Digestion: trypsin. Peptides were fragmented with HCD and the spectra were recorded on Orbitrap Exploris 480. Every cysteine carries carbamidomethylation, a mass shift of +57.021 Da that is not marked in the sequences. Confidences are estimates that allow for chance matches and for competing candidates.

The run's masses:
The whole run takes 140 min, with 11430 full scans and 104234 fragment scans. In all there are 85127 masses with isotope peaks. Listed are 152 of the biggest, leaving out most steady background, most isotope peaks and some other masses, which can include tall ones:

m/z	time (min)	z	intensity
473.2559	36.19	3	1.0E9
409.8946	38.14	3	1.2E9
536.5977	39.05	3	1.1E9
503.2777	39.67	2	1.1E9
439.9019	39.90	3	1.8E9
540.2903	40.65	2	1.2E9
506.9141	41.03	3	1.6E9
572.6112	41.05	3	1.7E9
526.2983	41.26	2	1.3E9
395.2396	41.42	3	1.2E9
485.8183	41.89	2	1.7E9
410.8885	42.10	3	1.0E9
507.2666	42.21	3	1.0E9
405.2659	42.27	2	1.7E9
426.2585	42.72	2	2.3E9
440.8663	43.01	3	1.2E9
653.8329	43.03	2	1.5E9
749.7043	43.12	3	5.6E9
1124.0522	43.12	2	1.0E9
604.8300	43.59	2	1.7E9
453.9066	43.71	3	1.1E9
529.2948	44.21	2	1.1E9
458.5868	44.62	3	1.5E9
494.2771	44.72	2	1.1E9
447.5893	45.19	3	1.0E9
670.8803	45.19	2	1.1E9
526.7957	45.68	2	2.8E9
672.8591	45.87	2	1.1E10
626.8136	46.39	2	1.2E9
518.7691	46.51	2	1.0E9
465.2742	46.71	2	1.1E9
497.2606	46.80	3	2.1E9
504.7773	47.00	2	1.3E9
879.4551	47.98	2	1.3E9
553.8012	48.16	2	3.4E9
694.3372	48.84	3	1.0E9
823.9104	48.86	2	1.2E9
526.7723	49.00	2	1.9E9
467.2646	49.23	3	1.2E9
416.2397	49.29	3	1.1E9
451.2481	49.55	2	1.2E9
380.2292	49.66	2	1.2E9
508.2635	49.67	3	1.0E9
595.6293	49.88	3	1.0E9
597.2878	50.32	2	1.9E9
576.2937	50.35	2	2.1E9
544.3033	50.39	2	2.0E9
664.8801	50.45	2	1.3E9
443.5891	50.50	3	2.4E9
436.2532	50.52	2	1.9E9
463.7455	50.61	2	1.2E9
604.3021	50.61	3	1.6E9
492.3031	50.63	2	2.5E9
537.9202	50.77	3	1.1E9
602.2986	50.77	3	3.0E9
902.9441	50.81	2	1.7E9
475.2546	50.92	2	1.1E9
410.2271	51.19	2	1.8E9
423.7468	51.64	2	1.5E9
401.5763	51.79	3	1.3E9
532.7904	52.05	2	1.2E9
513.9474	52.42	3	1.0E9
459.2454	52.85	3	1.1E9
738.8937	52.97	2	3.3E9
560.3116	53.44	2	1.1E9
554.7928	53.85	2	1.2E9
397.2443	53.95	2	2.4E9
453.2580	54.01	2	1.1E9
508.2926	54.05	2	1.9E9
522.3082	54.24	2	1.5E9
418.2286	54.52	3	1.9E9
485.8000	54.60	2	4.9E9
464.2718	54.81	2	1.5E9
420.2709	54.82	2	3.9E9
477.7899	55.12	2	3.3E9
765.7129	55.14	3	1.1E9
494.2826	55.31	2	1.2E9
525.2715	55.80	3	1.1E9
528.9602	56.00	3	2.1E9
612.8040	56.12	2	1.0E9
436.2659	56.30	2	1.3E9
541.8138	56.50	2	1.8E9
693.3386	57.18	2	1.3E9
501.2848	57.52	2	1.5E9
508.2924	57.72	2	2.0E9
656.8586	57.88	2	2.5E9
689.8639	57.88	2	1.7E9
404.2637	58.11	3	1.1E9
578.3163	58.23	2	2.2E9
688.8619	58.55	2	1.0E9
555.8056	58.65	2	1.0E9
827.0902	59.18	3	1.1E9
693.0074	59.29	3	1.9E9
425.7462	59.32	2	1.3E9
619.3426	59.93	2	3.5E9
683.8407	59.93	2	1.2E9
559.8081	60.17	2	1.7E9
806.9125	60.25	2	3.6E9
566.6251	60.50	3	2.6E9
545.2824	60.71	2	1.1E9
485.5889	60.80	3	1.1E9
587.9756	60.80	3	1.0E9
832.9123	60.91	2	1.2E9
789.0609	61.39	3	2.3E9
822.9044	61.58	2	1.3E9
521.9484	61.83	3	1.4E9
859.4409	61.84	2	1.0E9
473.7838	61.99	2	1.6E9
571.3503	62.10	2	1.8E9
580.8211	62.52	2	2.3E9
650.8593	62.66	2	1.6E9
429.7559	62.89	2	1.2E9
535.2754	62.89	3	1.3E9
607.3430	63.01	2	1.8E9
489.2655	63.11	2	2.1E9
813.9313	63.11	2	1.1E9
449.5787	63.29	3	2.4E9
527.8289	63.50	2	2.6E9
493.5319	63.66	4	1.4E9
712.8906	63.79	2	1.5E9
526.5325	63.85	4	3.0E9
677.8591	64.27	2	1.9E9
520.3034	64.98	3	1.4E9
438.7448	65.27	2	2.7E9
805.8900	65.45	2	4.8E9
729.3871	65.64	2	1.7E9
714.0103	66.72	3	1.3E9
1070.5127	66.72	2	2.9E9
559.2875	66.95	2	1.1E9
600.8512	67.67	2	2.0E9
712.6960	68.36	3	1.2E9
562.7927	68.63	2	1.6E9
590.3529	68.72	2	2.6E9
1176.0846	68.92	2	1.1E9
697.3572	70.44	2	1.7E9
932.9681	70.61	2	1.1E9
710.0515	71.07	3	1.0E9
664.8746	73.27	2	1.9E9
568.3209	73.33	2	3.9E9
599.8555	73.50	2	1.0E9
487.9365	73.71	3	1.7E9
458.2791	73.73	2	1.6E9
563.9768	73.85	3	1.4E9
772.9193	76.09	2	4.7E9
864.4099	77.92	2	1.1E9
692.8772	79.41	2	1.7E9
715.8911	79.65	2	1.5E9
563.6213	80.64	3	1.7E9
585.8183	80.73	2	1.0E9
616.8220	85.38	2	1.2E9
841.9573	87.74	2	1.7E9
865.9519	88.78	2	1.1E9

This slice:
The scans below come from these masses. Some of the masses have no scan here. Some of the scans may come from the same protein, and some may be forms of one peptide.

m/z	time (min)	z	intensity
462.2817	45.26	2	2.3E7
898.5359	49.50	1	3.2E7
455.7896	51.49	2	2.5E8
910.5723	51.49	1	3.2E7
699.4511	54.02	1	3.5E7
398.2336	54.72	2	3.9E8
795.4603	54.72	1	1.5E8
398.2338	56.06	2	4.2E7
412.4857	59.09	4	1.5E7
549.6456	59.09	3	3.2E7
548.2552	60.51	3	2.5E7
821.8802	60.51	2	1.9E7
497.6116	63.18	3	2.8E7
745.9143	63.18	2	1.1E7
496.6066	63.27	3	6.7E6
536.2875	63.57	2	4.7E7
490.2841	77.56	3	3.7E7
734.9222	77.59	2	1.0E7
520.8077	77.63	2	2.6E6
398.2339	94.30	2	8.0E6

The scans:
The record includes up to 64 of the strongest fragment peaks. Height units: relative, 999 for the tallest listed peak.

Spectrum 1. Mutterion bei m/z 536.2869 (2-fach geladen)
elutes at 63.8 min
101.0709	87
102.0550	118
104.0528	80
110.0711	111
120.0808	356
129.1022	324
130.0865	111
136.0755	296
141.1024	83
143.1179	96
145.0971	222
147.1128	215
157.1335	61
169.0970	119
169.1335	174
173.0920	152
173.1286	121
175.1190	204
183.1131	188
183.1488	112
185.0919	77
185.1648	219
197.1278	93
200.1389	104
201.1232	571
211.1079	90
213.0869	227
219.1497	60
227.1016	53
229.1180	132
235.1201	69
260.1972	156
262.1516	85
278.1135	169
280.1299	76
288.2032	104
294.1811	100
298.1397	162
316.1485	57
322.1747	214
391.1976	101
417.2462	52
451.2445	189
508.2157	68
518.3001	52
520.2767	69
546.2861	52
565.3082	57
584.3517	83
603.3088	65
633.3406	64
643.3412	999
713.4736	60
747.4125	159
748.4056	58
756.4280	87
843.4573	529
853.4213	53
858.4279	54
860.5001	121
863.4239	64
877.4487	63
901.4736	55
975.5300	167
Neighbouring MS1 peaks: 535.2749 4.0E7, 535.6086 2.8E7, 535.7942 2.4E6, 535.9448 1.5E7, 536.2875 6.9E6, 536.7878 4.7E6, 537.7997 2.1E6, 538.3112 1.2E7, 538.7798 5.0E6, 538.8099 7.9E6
Possible identities:
1) EVSLPEELR 99%
Source protein: Aspartate carbamoyltransferase regulatory chain (pyrI, A0A139LID5, Bacteroides intestinalis)
Fragment matches: 643.3412 is y5, 201.1232 is a2, 843.4573 is y7, 322.1747 is y5^2, 175.1190 is y1, 298.1397 is b3-18, 229.1180 is b2, 102.0550 is a1, 288.2032 is y2, 211.1079 is b2-18, 756.4280 is y6, 316.1485 is b3, 417.2462 is y3, 546.2861 is y4

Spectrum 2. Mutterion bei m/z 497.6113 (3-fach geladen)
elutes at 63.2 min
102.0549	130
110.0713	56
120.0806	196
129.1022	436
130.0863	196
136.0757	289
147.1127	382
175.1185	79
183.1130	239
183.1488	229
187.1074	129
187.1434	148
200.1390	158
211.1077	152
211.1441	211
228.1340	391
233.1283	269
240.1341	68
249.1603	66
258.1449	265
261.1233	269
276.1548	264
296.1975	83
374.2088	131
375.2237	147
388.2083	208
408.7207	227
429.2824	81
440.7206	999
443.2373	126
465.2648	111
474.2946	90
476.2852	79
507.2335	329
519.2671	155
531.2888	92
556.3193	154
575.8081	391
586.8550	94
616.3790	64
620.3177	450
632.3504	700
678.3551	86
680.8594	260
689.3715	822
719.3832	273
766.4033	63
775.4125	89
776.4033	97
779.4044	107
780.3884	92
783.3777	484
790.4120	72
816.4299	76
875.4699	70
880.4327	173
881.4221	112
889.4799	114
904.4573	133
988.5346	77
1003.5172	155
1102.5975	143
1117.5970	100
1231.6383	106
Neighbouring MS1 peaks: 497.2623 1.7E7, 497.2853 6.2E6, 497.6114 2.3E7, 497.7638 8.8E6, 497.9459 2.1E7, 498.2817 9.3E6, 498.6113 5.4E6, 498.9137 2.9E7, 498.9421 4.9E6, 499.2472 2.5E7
Possible identities:
1) LNIIRDYEVVEK 99%
Source protein: Aspartate carbamoyltransferase regulatory chain (pyrI, A0A139LID5, Bacteroides intestinalis)
Fragment matches: 689.3715 is y11^2, 632.3504 is y10^2, 129.1022 is y1-18, 575.8081 is y9^2, 228.1340 is b2, 147.1127 is y1, 136.0757 is Imm-Y, 258.1449 is y2-18, 276.1548 is y2, 680.8594 is y11-17^2, 130.0863 is y1-17, 200.1390 is a2, 519.2671 is y8^2, 211.1077 is b2-17, 375.2237 is y3, 102.0549 is Imm-E, 881.4221 is y7, 474.2946 is y4, 766.4033 is y6
Likely also present: LPYLANM(+15.99)R, 2+, precursor 497.26. Ions: 175.1185 is y1, 211.1441 is b2, 374.2088 is b3, 507.2335 is y4, 620.3177 is y5, 783.3777 is y6, 880.4327 is y7

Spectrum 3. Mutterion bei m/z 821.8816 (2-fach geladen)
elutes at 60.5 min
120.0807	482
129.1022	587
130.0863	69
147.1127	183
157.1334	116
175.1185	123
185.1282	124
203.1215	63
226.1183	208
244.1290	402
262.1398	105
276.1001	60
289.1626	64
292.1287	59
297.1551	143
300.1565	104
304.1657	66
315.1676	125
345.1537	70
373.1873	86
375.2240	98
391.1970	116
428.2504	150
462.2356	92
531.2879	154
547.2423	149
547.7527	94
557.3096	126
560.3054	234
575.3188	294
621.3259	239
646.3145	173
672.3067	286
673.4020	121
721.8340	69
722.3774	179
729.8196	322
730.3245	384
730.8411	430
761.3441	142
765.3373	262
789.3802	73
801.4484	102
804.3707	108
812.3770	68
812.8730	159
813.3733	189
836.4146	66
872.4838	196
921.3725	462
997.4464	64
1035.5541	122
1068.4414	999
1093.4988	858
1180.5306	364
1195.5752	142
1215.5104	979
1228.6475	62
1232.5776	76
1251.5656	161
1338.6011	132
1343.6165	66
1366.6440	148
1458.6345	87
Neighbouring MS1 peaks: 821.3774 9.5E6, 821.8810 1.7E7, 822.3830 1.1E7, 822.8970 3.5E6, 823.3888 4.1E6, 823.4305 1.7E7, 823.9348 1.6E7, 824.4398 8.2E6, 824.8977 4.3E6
Possible identities:
1) IADKFFCDDEINR 99%
Source protein: Aspartate carbamoyltransferase regulatory chain (pyrI, A0A139LID5, Bacteroides intestinalis)
Fragment matches: 1068.4414 is y8, 1215.5104 is y9, 120.0807 is Imm-F, 921.3725 is y7, 244.1290 is DK internal, 730.3245 is y11^2+i, 729.8196 is y11^2, 575.3188 is b5, 672.3067 is y10^2, 765.3373 is y12^2, 813.3733 is precursor-17^2, 646.3145 is y5, 812.8730 is precursor-18^2, 531.2879 is y4, 428.2504 is b4, 761.3441 is y6, 557.3096 is b5-18, 315.1676 is ADK internal, 185.1282 is b2, 175.1185 is y1, 157.1334 is a2, 391.1970 is DKF internal, 300.1565 is b3, 462.2356 is ADKF internal, 1458.6345 is y11, 1343.6165 is y10, 289.1626 is y2, 997.4464 is b8
Likely also present: GAM(+15.99)GNCYAQLGQLDK, 2+, precursor 821.37. Ions: 147.1127 is y1, 262.1398 is y2, 276.1001 is b3, 375.2240 is y3, 560.3054 is y5, 801.4484 is y7, 872.4838 is y8, 1035.5541 is y9, 1195.5752 is y10, 1366.6440 is y12

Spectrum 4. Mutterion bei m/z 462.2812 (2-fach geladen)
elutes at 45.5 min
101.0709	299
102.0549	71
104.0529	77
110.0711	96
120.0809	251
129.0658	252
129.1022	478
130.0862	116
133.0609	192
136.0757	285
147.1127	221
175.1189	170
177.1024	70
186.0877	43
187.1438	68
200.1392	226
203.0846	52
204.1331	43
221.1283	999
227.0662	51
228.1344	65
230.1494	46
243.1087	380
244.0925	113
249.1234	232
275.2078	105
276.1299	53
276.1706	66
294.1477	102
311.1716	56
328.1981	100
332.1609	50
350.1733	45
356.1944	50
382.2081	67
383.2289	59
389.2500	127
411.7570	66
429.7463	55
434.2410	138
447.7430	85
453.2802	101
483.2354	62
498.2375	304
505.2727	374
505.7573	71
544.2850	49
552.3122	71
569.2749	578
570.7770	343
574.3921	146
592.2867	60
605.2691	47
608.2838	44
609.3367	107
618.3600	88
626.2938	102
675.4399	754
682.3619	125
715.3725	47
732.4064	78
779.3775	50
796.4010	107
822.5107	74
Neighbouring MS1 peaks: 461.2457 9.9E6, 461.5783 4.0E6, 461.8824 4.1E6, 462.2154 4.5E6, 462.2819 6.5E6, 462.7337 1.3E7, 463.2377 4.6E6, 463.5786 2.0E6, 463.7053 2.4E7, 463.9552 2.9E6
Possible identities:
1) TFTISVKK 75%
Source protein: DNA-binding protein HU (DW712_02110, A0A139LSN2, Bacteroides intestinalis), if the peptide is right
Fragment matches: 221.1283 is a2, 675.4399 is y6, 129.1022 is y1-18, 120.0809 is Imm-F, 249.1234 is b2, 147.1127 is y1, 574.3921 is y5, 130.0862 is y1-17, 275.2078 is y2, 453.2802 is precursor-18^2, 822.5107 is y7, 411.7570 is y7^2, 332.1609 is b3-18, 350.1733 is b3
Likely also present: GANIAGFM(+15.99)K, 2+, precursor 462.73. Ions: 129.0658 is b2, 243.1087 is b3, 294.1477 is y2, 356.1944 is b4, 498.2375 is y4, 569.2749 is y5, 682.3619 is y6, 796.4010 is y7

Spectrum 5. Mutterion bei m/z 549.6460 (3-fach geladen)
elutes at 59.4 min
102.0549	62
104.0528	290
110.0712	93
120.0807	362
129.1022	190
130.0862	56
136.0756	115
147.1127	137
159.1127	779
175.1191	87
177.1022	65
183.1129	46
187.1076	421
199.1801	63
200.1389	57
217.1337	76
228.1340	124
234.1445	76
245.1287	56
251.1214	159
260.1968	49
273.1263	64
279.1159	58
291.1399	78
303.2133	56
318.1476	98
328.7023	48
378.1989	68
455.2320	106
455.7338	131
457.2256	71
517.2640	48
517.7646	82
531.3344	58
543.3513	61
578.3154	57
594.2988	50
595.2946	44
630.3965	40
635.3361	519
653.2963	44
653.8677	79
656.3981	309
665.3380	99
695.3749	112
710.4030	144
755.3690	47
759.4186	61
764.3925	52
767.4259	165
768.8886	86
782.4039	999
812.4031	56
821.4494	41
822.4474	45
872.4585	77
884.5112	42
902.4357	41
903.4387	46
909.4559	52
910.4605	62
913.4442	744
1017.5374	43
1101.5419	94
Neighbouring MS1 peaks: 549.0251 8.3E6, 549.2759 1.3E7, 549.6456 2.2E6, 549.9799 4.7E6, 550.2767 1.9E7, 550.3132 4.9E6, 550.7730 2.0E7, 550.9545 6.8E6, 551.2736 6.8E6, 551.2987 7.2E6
Against scan 2, this peptide measures about 156.10 Da heavier. Recurring here: that scan's b2. Shifted by that mass, divided by the ion's charge: scan 2's y1 to 303.2133 (y2 here), y3 to 531.3344 (y4 here), y4 to 630.3965 (y5 here), y9^2 to 653.8677 (y10^2 here), y10^2 to 710.4030 (y11^2 here).
Possible identities:
1) LNIIRDYEVVEKR 90%
Source protein: Aspartate carbamoyltransferase regulatory chain (pyrI, A0A139LID5, Bacteroides intestinalis)
Fragment matches: 767.4259 is y12^2, 710.4030 is y11^2, 228.1340 is b2, 136.0756 is Imm-Y, 175.1191 is y1, 653.8677 is y10^2, 102.0549 is Imm-E, 531.3344 is y4, 200.1389 is a2, 303.2133 is y2, 1017.5374 is b8, 630.3965 is y5
Likely also present: SVMFGSLSGSK, 2+, precursor 550.28. Ions: 147.1127 is y1, 187.1076 is b2, 234.1445 is y2, 318.1476 is b3, 378.1989 is y4, 578.3154 is y6, 635.3361 is y7, 782.4039 is y8, 913.4442 is y9

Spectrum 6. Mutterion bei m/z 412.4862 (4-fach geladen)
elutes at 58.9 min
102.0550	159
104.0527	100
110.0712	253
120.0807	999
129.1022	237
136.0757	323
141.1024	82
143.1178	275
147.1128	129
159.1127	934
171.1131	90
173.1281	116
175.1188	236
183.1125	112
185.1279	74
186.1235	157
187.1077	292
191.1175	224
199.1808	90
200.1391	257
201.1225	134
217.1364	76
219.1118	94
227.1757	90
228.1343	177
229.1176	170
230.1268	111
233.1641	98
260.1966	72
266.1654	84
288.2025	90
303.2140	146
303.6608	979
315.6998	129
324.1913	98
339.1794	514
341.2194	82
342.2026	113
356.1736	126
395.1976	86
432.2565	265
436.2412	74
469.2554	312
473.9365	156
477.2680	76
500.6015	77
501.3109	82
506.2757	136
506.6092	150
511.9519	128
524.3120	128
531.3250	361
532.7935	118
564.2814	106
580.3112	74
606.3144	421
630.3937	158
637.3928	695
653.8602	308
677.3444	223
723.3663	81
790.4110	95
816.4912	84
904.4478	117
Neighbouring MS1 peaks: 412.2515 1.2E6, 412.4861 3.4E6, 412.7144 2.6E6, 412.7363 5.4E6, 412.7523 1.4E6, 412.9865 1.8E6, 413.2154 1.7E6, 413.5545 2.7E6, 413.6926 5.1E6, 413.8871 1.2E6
Same neutral mass as scan 5, at another charge and at about the same time. Recurring here: that scan's b2, y1, y2, y4, y5 and y10^2.
Possible identities:
1) LNIIRDYEVVEKR 99%
Source protein: Aspartate carbamoyltransferase regulatory chain (pyrI, A0A139LID5, Bacteroides intestinalis)
Fragment matches: 531.3250 is y4, 136.0757 is Imm-Y, 653.8602 is y10^2, 432.2565 is y3, 200.1391 is a2, 175.1188 is y1, 228.1343 is b2, 102.0550 is Imm-E, 630.3937 is y5, 473.9365 is y11^3, 303.2140 is y2, 315.6998 is y5^2, 511.9519 is y12^3, 324.1913 is b3-17, 266.1654 is y4^2, 341.2194 is b3, 436.2412 is y10^3

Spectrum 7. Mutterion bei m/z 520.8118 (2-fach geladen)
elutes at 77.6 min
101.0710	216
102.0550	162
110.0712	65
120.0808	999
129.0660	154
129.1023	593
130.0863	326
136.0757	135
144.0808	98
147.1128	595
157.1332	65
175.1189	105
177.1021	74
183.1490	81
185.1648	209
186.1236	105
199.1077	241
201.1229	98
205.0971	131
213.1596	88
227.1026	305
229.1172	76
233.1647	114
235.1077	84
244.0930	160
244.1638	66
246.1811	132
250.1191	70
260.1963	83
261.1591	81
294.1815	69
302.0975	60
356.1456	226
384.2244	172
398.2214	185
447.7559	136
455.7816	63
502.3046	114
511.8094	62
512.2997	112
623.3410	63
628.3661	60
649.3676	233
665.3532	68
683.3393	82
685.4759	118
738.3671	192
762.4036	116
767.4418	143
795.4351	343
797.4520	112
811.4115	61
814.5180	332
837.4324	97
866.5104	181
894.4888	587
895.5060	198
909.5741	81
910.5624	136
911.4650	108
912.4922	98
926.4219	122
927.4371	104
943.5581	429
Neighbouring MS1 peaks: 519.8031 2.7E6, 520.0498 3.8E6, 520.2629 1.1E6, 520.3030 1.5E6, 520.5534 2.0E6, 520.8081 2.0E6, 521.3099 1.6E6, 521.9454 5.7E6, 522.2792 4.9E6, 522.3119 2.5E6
Possible identities:
1) PEELRGIVK 98%
Source protein: Aspartate carbamoyltransferase regulatory chain (pyrI, A0A139LID5, Bacteroides intestinalis)
Fragment matches: 147.1128 is y1, 129.1023 is y1-18, 943.5581 is y8, 795.4351 is b7, 814.5180 is y7, 130.0863 is y1-17, 227.1026 is b2, 199.1077 is a2, 356.1456 is b3, 398.2214 is b7^2, 102.0550 is Imm-E, 767.4418 is a7, 447.7559 is b8^2, 246.1811 is y2, 685.4759 is y6, 512.2997 is precursor-17^2

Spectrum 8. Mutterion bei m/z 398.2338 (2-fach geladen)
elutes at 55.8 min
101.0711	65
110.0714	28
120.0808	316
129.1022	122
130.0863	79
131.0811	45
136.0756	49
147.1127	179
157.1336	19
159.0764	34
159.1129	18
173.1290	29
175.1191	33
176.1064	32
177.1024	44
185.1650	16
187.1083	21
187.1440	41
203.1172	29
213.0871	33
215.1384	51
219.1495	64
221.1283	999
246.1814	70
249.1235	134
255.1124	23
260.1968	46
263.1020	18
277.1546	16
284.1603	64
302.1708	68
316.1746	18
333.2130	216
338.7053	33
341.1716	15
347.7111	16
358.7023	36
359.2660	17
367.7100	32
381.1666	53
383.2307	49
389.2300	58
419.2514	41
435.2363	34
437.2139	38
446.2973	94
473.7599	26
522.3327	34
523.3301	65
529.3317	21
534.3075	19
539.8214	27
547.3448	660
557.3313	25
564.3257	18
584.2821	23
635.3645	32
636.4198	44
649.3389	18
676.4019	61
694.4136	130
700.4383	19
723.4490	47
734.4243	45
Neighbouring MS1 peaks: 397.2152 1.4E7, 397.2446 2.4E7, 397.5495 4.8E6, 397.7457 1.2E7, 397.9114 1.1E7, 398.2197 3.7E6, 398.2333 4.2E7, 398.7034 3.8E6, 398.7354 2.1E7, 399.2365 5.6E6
Possible identities:
1) TFTISVK 95%
Source protein: DNA-binding protein HU (DW712_02110, A0A139LSN2, Bacteroides intestinalis)
Fragment matches: 221.1283 is a2, 547.3448 is y5, 120.0808 is Imm-F, 333.2130 is y3, 147.1127 is y1, 249.1235 is b2, 694.4136 is y6, 129.1022 is y1-18, 446.2973 is y4, 130.0863 is y1-17, 246.1814 is y2, 302.1708 is TIS internal, 284.1603 is TIS-18 internal, 676.4019 is y6-18, 389.2300 is precursor-18^2, 215.1384 is y4-17^2, 338.7053 is y6-18^2, 187.1083 is SV internal, 529.3317 is y5-18, 159.1129 is SV-28 internal, 347.7111 is y6^2

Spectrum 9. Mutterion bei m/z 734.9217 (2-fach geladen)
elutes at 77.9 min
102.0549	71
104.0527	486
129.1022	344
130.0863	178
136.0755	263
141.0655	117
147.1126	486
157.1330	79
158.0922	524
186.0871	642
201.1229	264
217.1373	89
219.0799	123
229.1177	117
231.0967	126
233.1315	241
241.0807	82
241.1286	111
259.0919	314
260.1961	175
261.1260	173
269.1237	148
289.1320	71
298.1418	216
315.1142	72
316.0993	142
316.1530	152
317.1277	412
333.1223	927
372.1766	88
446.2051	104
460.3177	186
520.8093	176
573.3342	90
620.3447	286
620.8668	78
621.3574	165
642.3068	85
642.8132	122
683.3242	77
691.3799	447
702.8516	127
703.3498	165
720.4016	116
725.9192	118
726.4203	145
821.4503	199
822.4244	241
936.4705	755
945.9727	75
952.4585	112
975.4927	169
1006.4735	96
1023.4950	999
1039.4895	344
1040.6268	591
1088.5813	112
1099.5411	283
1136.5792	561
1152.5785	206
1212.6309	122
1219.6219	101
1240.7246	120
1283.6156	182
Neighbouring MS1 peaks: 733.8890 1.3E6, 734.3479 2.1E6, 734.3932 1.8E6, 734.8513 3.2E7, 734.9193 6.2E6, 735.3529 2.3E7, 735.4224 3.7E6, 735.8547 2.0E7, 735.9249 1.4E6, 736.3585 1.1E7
Compared with scan 1, the neutral mass is about 397.27 Da heavier. The peaks in common include scan 1's b2 and b3. Moved by the same mass, divided by the ion's charge: scan 1's y5^2 to 520.8093 (y9^2 here), y7 to 1240.7246 (y11 here).
Possible identities:
1) EVSLPEELRGIVK 90%
Source protein: Aspartate carbamoyltransferase regulatory chain (pyrI, A0A139LID5, Bacteroides intestinalis)
Fragment matches: 147.1126 is y1, 129.1022 is y1-18, 201.1229 is a2, 298.1418 is b3-18, 130.0863 is y1-17, 520.8093 is y9^2, 316.1530 is b3, 726.4203 is precursor-18^2+i, 1240.7246 is y11, 725.9192 is precursor-18^2, 229.1177 is b2, 620.8668 is y11^2, 102.0549 is a1
Likely also present: NAM(+15.99)LSNMACSLIK, 2+, precursor 734.85. Ions: 186.0871 is b2, 260.1961 is y2, 333.1223 is b3, 446.2051 is b4, 620.3447 is y5, 691.3799 is y6, 822.4244 is y7, 936.4705 is y8, 1023.4950 is y9, 1136.5792 is y10, 1283.6156 is y11

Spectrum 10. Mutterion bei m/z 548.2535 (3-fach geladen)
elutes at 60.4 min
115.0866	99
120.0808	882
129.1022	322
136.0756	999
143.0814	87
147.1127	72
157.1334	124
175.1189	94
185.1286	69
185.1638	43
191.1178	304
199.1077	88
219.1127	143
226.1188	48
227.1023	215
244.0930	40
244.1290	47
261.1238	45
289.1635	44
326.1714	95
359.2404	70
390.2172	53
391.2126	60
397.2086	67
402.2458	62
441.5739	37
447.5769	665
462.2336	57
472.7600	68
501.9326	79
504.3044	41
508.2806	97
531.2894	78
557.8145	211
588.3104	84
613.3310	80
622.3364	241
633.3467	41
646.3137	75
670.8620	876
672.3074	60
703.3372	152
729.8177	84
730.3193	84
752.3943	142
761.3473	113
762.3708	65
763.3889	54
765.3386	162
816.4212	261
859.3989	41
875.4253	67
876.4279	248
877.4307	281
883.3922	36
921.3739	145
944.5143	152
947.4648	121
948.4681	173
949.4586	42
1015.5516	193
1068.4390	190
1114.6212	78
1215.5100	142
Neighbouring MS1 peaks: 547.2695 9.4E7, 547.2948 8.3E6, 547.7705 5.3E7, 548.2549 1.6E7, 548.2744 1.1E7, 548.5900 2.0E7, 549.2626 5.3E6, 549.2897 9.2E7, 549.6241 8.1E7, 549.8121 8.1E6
Same neutral mass as scan 3, at another charge and at about the same time. Shared peaks include scan 3's y5, y6, y7, y8, y9, y10^2, y11^2 and y12^2.
Possible identities:
1) IADKFFCDDEINR 99%
Source protein: Aspartate carbamoyltransferase regulatory chain (pyrI, A0A139LID5, Bacteroides intestinalis)
Fragment matches: 120.0808 is Imm-F, 1068.4390 is y8, 765.3386 is y12^2, 921.3739 is y7, 1215.5100 is y9, 157.1334 is a2, 761.3473 is y6, 175.1189 is y1, 730.3193 is y11^2+i, 729.8177 is y11^2, 531.2894 is y4, 646.3137 is y5, 185.1286 is b2, 402.2458 is y3, 672.3074 is y10^2, 462.2336 is ADKF internal, 289.1635 is y2

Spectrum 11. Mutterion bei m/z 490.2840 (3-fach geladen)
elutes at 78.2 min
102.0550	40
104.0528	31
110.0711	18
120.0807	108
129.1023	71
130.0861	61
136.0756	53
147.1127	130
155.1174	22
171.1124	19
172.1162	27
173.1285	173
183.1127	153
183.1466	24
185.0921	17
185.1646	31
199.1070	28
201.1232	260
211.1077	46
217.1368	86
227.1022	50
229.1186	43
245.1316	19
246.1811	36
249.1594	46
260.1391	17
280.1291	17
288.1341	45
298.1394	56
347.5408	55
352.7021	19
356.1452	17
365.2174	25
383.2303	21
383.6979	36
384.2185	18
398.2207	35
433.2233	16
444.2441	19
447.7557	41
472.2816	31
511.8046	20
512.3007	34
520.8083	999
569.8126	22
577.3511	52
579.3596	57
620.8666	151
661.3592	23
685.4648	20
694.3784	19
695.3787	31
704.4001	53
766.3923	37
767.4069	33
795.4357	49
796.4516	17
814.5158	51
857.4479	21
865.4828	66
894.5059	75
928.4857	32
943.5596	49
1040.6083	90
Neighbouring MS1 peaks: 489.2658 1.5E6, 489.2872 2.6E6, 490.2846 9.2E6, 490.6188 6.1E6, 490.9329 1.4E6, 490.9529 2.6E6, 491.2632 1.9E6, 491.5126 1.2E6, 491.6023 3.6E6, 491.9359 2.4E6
The same neutral mass as scan 9, at another charge and at about the same time. Recurring here: that scan's b2, y1, y9^2 and y11^2.
Possible identities:
1) EVSLPEELRGIVK 99%
Source protein: Aspartate carbamoyltransferase regulatory chain (pyrI, A0A139LID5, Bacteroides intestinalis)
Fragment matches: 520.8083 is y9^2, 201.1232 is a2, 620.8666 is y11^2, 147.1127 is y1, 1040.6083 is y9, 129.1023 is y1-18, 130.0861 is y1-17, 298.1394 is b3-18, 577.3511 is y10^2, 814.5158 is y7, 227.1022 is PE internal, 943.5596 is y8, 211.1077 is b2-18, 229.1186 is b2, 102.0550 is a1, 246.1811 is y2, 472.2816 is y8^2, 199.1070 is PE-28 internal, 685.4648 is y6, 511.8046 is y9-18^2, 171.1124 is GI internal, 356.1452 is PEE internal

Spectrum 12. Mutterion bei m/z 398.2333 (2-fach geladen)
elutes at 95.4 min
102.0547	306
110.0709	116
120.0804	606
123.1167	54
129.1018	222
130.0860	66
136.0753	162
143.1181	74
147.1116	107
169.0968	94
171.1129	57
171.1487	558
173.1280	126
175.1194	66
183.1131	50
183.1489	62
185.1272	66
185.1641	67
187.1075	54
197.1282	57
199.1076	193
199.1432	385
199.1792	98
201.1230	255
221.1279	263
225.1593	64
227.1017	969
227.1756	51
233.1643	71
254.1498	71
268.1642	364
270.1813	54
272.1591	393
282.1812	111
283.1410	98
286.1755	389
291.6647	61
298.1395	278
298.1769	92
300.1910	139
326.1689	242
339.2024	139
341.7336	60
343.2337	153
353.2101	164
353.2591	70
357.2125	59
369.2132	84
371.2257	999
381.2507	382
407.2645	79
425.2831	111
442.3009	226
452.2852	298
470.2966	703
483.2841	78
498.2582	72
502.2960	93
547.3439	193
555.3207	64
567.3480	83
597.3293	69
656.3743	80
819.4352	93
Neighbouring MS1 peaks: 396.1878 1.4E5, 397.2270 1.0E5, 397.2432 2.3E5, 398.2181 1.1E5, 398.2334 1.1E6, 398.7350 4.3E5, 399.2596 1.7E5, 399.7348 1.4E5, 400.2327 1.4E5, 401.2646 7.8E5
Possible identities:
1) TVVSYVK 15%
2) TFTISVK 10%
Another sequence also explains some of the peaks.
Fragment matches for the first candidate: 201.1230 is b2, 129.1018 is y1-18, 136.0753 is Imm-Y, 339.2024 is y6-17^2, 300.1910 is b3, 173.1280 is a2, 282.1812 is b3-18, 147.1116 is y1, 298.1769 is y5^2, 369.2132 is b4-18, 130.0860 is y1-17, 183.1131 is b2-18

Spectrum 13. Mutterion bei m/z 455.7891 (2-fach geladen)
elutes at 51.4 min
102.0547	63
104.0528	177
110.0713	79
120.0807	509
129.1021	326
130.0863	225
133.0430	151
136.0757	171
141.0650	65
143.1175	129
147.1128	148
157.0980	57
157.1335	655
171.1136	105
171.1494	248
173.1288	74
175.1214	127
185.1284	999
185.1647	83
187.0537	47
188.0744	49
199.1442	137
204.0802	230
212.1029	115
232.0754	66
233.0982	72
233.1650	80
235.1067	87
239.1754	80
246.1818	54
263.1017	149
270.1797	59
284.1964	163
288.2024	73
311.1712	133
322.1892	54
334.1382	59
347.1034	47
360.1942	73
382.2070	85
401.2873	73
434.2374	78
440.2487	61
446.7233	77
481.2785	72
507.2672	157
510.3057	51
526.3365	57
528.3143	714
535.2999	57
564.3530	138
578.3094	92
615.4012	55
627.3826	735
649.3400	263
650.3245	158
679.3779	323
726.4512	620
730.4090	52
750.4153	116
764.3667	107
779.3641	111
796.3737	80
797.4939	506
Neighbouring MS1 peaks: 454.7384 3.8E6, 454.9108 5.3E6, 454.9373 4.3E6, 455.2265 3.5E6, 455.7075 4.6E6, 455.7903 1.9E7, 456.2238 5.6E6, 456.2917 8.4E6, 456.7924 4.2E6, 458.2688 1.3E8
Possible identities:
1) IAVVAPNVK 99%
Source protein: Aspartate carbamoyltransferase regulatory chain (pyrI, A0A139LID5, Bacteroides intestinalis)
Fragment matches: 185.1284 is b2, 627.3826 is y6, 528.3143 is y5, 157.1335 is a2, 726.4512 is y7, 797.4939 is y8, 129.1021 is y1-18, 171.1494 is VV-28 internal, 130.0863 is y1-17, 284.1964 is b3, 147.1128 is y1, 199.1442 is VV internal, 311.1712 is PNV internal, 143.1175 is AV-28 internal, 212.1029 is PN internal, 171.1136 is AV internal, 382.2070 is VAPN internal, 440.2487 is y4-17, 270.1797 is AVV internal, 246.1818 is y2
Likely also present: CADYILR, 2+, precursor 455.73. Ions: 232.0754 is b2, 288.2024 is y2, 347.1034 is b3, 401.2873 is y3, 564.3530 is y4, 679.3779 is y5, 750.4153 is y6

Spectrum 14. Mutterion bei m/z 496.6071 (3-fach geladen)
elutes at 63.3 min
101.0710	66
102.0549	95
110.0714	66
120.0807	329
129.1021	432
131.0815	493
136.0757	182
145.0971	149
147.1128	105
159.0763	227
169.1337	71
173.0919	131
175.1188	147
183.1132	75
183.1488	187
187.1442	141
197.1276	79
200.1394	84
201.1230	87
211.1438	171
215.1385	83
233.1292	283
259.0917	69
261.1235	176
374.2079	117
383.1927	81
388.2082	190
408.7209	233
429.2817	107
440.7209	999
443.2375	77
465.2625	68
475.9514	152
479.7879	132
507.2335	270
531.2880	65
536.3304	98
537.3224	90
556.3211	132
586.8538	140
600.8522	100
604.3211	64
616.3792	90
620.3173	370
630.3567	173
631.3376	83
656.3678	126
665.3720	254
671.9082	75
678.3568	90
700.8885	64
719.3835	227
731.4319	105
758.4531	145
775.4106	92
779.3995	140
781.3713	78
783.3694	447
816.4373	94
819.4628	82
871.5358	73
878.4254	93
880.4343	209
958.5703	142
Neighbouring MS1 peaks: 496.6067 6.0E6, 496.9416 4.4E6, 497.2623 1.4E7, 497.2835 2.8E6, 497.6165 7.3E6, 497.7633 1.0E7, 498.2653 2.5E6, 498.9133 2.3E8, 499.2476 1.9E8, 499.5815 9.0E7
Possible identities:
1) SAEELSLKNDLLR 99%
Source protein: histidine kinase (srrB, A0A6N2X9L2, Bacteroides intestinalis)
Fragment matches: 131.0815 is a2, 665.3720 is y11^2, 159.0763 is b2, 630.3567 is y5, 175.1188 is y1, 758.4531 is y6, 958.5703 is y8, 479.7879 is y8^2, 656.3678 is y11-18^2, 600.8522 is y10^2, 536.3304 is y9^2, 102.0549 is Imm-E, 871.5358 is y7, 700.8885 is y12^2
Likely also present: LPYLANM(+15.99)R, 2+, precursor 497.26. Ions: 211.1438 is b2, 374.2079 is b3, 507.2335 is y4, 620.3173 is y5, 880.4343 is y7

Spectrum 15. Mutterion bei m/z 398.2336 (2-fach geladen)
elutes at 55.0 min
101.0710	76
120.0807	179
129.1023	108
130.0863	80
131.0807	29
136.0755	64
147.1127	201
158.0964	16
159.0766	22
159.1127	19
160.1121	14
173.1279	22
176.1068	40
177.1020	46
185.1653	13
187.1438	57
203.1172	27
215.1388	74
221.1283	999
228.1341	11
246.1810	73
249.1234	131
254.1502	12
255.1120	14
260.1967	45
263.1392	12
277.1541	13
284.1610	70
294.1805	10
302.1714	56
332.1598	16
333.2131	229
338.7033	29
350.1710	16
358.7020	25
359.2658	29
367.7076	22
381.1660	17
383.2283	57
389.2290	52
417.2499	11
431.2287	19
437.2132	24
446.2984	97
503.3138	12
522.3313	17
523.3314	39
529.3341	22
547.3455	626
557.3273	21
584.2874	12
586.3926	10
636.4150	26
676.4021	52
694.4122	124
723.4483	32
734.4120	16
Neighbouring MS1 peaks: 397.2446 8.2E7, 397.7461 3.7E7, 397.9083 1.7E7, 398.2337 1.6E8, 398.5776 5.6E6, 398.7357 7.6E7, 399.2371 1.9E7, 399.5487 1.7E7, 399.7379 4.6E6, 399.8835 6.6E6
The same precursor as scan 8. The peaks in common include scan 8's b2, y1, y2, y3, y4, y5 and y6.
Possible identities:
1) TFTISVK 95%
Source protein: DNA-binding protein HU (DW712_02110, A0A139LSN2, Bacteroides intestinalis)
Fragment matches: 221.1283 is a2, 547.3455 is y5, 333.2131 is y3, 147.1127 is y1, 120.0807 is Imm-F, 249.1234 is b2, 694.4122 is y6, 129.1023 is y1-18, 446.2984 is y4, 130.0863 is y1-17, 215.1388 is y4-17^2, 246.1810 is y2, 284.1610 is TIS-18 internal, 302.1714 is TIS internal, 676.4021 is y6-18, 389.2290 is precursor-18^2, 338.7033 is y6-18^2, 529.3341 is y5-18, 332.1598 is b3-18, 350.1710 is b3

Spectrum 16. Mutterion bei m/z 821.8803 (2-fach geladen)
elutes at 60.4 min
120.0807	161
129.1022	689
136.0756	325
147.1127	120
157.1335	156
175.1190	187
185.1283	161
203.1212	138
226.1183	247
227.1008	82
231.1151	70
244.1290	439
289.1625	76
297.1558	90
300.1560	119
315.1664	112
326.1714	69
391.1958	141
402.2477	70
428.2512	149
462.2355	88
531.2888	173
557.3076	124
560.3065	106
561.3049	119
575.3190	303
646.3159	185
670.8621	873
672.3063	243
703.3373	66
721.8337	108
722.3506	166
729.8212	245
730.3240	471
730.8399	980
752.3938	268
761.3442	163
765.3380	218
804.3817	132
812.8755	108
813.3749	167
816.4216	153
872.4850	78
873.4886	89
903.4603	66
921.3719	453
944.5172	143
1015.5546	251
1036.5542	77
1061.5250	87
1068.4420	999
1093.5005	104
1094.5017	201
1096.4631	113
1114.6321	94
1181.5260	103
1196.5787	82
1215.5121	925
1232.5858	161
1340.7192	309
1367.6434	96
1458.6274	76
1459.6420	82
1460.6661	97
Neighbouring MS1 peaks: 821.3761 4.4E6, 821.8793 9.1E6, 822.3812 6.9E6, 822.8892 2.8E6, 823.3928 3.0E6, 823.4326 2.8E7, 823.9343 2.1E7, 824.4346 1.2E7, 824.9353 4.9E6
The same precursor as scan 3 and at about the same time. The peaks in common include that scan's y6, y7, y8, y9, y10^2, y11, y11^2 and y12^2.
Possible identities:
1) IADKFFCDDEINR 99%
Source protein: Aspartate carbamoyltransferase regulatory chain (pyrI, A0A139LID5, Bacteroides intestinalis)
Fragment matches: 1068.4420 is y8, 1215.5121 is y9, 921.3719 is y7, 575.3190 is b5, 729.8212 is y11^2, 672.3063 is y10^2, 765.3380 is y12^2, 175.1190 is y1, 646.3159 is y5, 531.2888 is y4, 813.3749 is precursor-17^2, 761.3442 is y6, 185.1283 is b2, 120.0807 is Imm-F, 157.1335 is a2, 428.2512 is b4, 391.1958 is DKF internal, 557.3076 is b5-18, 300.1560 is b3, 315.1664 is ADK internal, 812.8755 is precursor-18^2, 462.2355 is ADKF internal, 1459.6420 is y11+i, 289.1625 is y2, 1458.6274 is y11, 402.2477 is y3

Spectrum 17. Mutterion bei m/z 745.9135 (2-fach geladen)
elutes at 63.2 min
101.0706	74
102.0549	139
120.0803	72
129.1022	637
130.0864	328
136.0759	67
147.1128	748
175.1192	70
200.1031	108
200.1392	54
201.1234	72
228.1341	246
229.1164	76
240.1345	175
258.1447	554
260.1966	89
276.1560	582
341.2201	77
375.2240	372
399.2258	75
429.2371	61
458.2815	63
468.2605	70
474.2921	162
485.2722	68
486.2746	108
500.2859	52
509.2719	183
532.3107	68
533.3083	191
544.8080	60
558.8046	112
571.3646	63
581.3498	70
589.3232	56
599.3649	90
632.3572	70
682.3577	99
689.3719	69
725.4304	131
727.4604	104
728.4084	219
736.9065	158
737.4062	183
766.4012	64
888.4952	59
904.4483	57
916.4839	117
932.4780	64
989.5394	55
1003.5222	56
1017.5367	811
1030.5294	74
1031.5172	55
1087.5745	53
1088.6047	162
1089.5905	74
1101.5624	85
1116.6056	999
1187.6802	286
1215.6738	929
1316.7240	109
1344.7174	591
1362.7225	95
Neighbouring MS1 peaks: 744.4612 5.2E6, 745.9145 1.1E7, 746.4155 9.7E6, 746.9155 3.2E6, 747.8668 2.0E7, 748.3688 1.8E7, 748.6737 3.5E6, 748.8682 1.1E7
Same neutral mass as scan 2, in a different charge state and at about the same time. Recurring here: scan 2's b2, y1, y2, y3, y4, y6, y10^2 and y11^2.
Possible identities:
1) LNIIRDYEVVEK 99%
Source protein: Aspartate carbamoyltransferase regulatory chain (pyrI, A0A139LID5, Bacteroides intestinalis)
Fragment matches: 1116.6056 is b9, 1215.6738 is b10, 1017.5367 is b8, 147.1128 is y1, 129.1022 is y1-18, 1344.7174 is b11, 276.1560 is y2, 258.1447 is y2-18, 375.2240 is y3, 130.0864 is y1-17, 1187.6802 is a10, 228.1341 is b2, 509.2719 is b8^2, 737.4062 is precursor-17^2, 474.2921 is y4, 1088.6047 is a9, 736.9065 is precursor-18^2, 102.0549 is Imm-E, 725.4304 is b6, 558.8046 is b9^2, 1316.7240 is a11, 341.2201 is b3, 229.1164 is EV internal, 201.1234 is EV-28 internal, 632.3572 is y10^2, 689.3719 is y11^2, 136.0759 is Imm-Y, 766.4012 is y6, 888.4952 is b7, 989.5394 is a8, 200.1392 is a2

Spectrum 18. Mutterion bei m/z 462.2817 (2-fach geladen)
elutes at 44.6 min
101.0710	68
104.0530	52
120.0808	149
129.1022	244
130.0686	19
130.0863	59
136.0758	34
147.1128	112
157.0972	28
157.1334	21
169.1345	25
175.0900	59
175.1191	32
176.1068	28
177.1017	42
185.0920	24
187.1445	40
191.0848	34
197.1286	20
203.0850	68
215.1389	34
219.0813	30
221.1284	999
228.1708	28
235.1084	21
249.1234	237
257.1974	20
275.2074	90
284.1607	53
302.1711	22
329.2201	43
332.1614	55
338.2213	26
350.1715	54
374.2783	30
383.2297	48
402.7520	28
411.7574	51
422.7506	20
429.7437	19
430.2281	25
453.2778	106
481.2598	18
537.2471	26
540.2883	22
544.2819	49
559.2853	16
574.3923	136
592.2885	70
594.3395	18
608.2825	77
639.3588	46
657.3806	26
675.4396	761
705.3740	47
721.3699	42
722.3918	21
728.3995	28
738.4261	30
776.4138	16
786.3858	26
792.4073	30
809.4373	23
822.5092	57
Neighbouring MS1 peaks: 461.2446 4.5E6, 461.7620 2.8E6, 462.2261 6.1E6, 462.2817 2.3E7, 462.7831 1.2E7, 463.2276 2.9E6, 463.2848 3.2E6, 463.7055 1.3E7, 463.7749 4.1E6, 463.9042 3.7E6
Compared with scan 8, the neutral mass is about 128.10 Da heavier. Recurring here: that scan's b2 and y1. Moved by the same mass, divided by the ion's charge: scan 8's y2 to 374.2783 (y3 here), y4 to 574.3923 (y5 here), y5 to 675.4396 (y6 here), y6 to 822.5092 (y7 here), y6^2 to 411.7574 (y7^2 here).
Possible identities:
1) TFTISVKK 80%
Source protein: DNA-binding protein HU (DW712_02110, A0A139LSN2, Bacteroides intestinalis), if the peptide is right
Fragment matches: 221.1284 is a2, 675.4396 is y6, 129.1022 is y1-18, 249.1234 is b2, 120.0808 is Imm-F, 574.3923 is y5, 147.1128 is y1, 453.2778 is precursor-18^2, 275.2074 is y2, 130.0863 is y1-17, 822.5092 is y7, 332.1614 is b3-18, 350.1715 is b3, 284.1607 is TIS-18 internal, 411.7574 is y7^2, 329.2201 is y6-18^2, 187.1445 is TI-28 internal, 215.1389 is TI internal, 374.2783 is y3, 402.7520 is y7-18^2, 228.1708 is VK internal, 338.2213 is y6^2, 302.1711 is TIS internal, 257.1974 is y2-18, 197.1286 is TI-18 internal

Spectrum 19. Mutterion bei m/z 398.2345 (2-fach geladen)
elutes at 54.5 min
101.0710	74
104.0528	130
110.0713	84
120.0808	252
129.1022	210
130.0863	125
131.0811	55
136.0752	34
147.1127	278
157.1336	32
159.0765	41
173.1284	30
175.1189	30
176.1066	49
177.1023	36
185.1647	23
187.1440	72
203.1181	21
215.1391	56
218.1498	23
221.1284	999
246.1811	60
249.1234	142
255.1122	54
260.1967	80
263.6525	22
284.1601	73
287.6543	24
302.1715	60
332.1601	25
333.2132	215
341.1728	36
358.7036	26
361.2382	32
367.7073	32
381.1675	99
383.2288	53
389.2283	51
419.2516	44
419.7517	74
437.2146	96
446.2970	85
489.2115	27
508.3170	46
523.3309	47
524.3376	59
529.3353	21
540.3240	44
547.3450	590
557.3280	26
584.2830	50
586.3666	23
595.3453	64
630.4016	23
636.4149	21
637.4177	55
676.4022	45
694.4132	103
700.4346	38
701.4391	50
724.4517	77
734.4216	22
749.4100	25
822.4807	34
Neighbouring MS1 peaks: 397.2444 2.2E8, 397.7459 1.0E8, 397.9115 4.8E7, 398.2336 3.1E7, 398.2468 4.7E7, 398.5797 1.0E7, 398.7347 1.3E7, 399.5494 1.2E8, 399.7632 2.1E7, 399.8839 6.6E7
The same precursor as scan 8. Recurring here: that scan's b2, y1, y2, y3, y4, y5 and y6.
Possible identities:
1) TFTISVK 95%
Source protein: DNA-binding protein HU (DW712_02110, A0A139LSN2, Bacteroides intestinalis)
Fragment matches: 221.1284 is a2, 547.3450 is y5, 147.1127 is y1, 120.0808 is Imm-F, 333.2132 is y3, 129.1022 is y1-18, 249.1234 is b2, 130.0863 is y1-17, 694.4132 is y6, 446.2970 is y4, 284.1601 is TIS-18 internal, 302.1715 is TIS internal, 246.1811 is y2, 215.1391 is y4-17^2, 389.2283 is precursor-18^2, 676.4022 is y6-18, 332.1601 is b3-18, 529.3353 is y5-18

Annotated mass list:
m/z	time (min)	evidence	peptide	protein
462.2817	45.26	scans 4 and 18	TFTISVKK (uncertain)	DNA-binding protein HU (A0A139LSN2), if the peptide is right
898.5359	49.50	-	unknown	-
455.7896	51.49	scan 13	IAVVAPNVK	pyrI
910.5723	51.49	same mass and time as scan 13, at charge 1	IAVVAPNVK	pyrI
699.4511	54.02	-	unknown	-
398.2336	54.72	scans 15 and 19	TFTISVK	DNA-binding protein HU (A0A139LSN2)
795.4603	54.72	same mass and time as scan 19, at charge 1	TFTISVK	DNA-binding protein HU (A0A139LSN2)
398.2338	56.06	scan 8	TFTISVK	DNA-binding protein HU (A0A139LSN2)
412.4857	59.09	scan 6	LNIIRDYEVVEKR	pyrI
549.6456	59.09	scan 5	LNIIRDYEVVEKR	pyrI
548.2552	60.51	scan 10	IADKFFCDDEINR	pyrI
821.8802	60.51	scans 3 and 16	IADKFFCDDEINR	pyrI
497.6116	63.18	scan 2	LNIIRDYEVVEK	pyrI
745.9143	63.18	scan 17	LNIIRDYEVVEK	pyrI
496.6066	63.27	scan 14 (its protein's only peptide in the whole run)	SAEELSLKNDLLR	srrB (rests on one peptide)
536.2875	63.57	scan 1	EVSLPEELR	pyrI
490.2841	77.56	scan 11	EVSLPEELRGIVK	pyrI
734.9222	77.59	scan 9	EVSLPEELRGIVK	pyrI
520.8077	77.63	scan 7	PEELRGIVK	pyrI
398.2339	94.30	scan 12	TVVSYVK (only a guess)	-

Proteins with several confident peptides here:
- Scans 1, 2, 3, 5, 6, 7, 9, 10, 11, 13, 16 and 17: 7 peptides of Aspartate carbamoyltransferase regulatory chain (pyrI, A0A139LID5, Bacteroides intestinalis). These scans cover residues 62-109 of its 153 residues.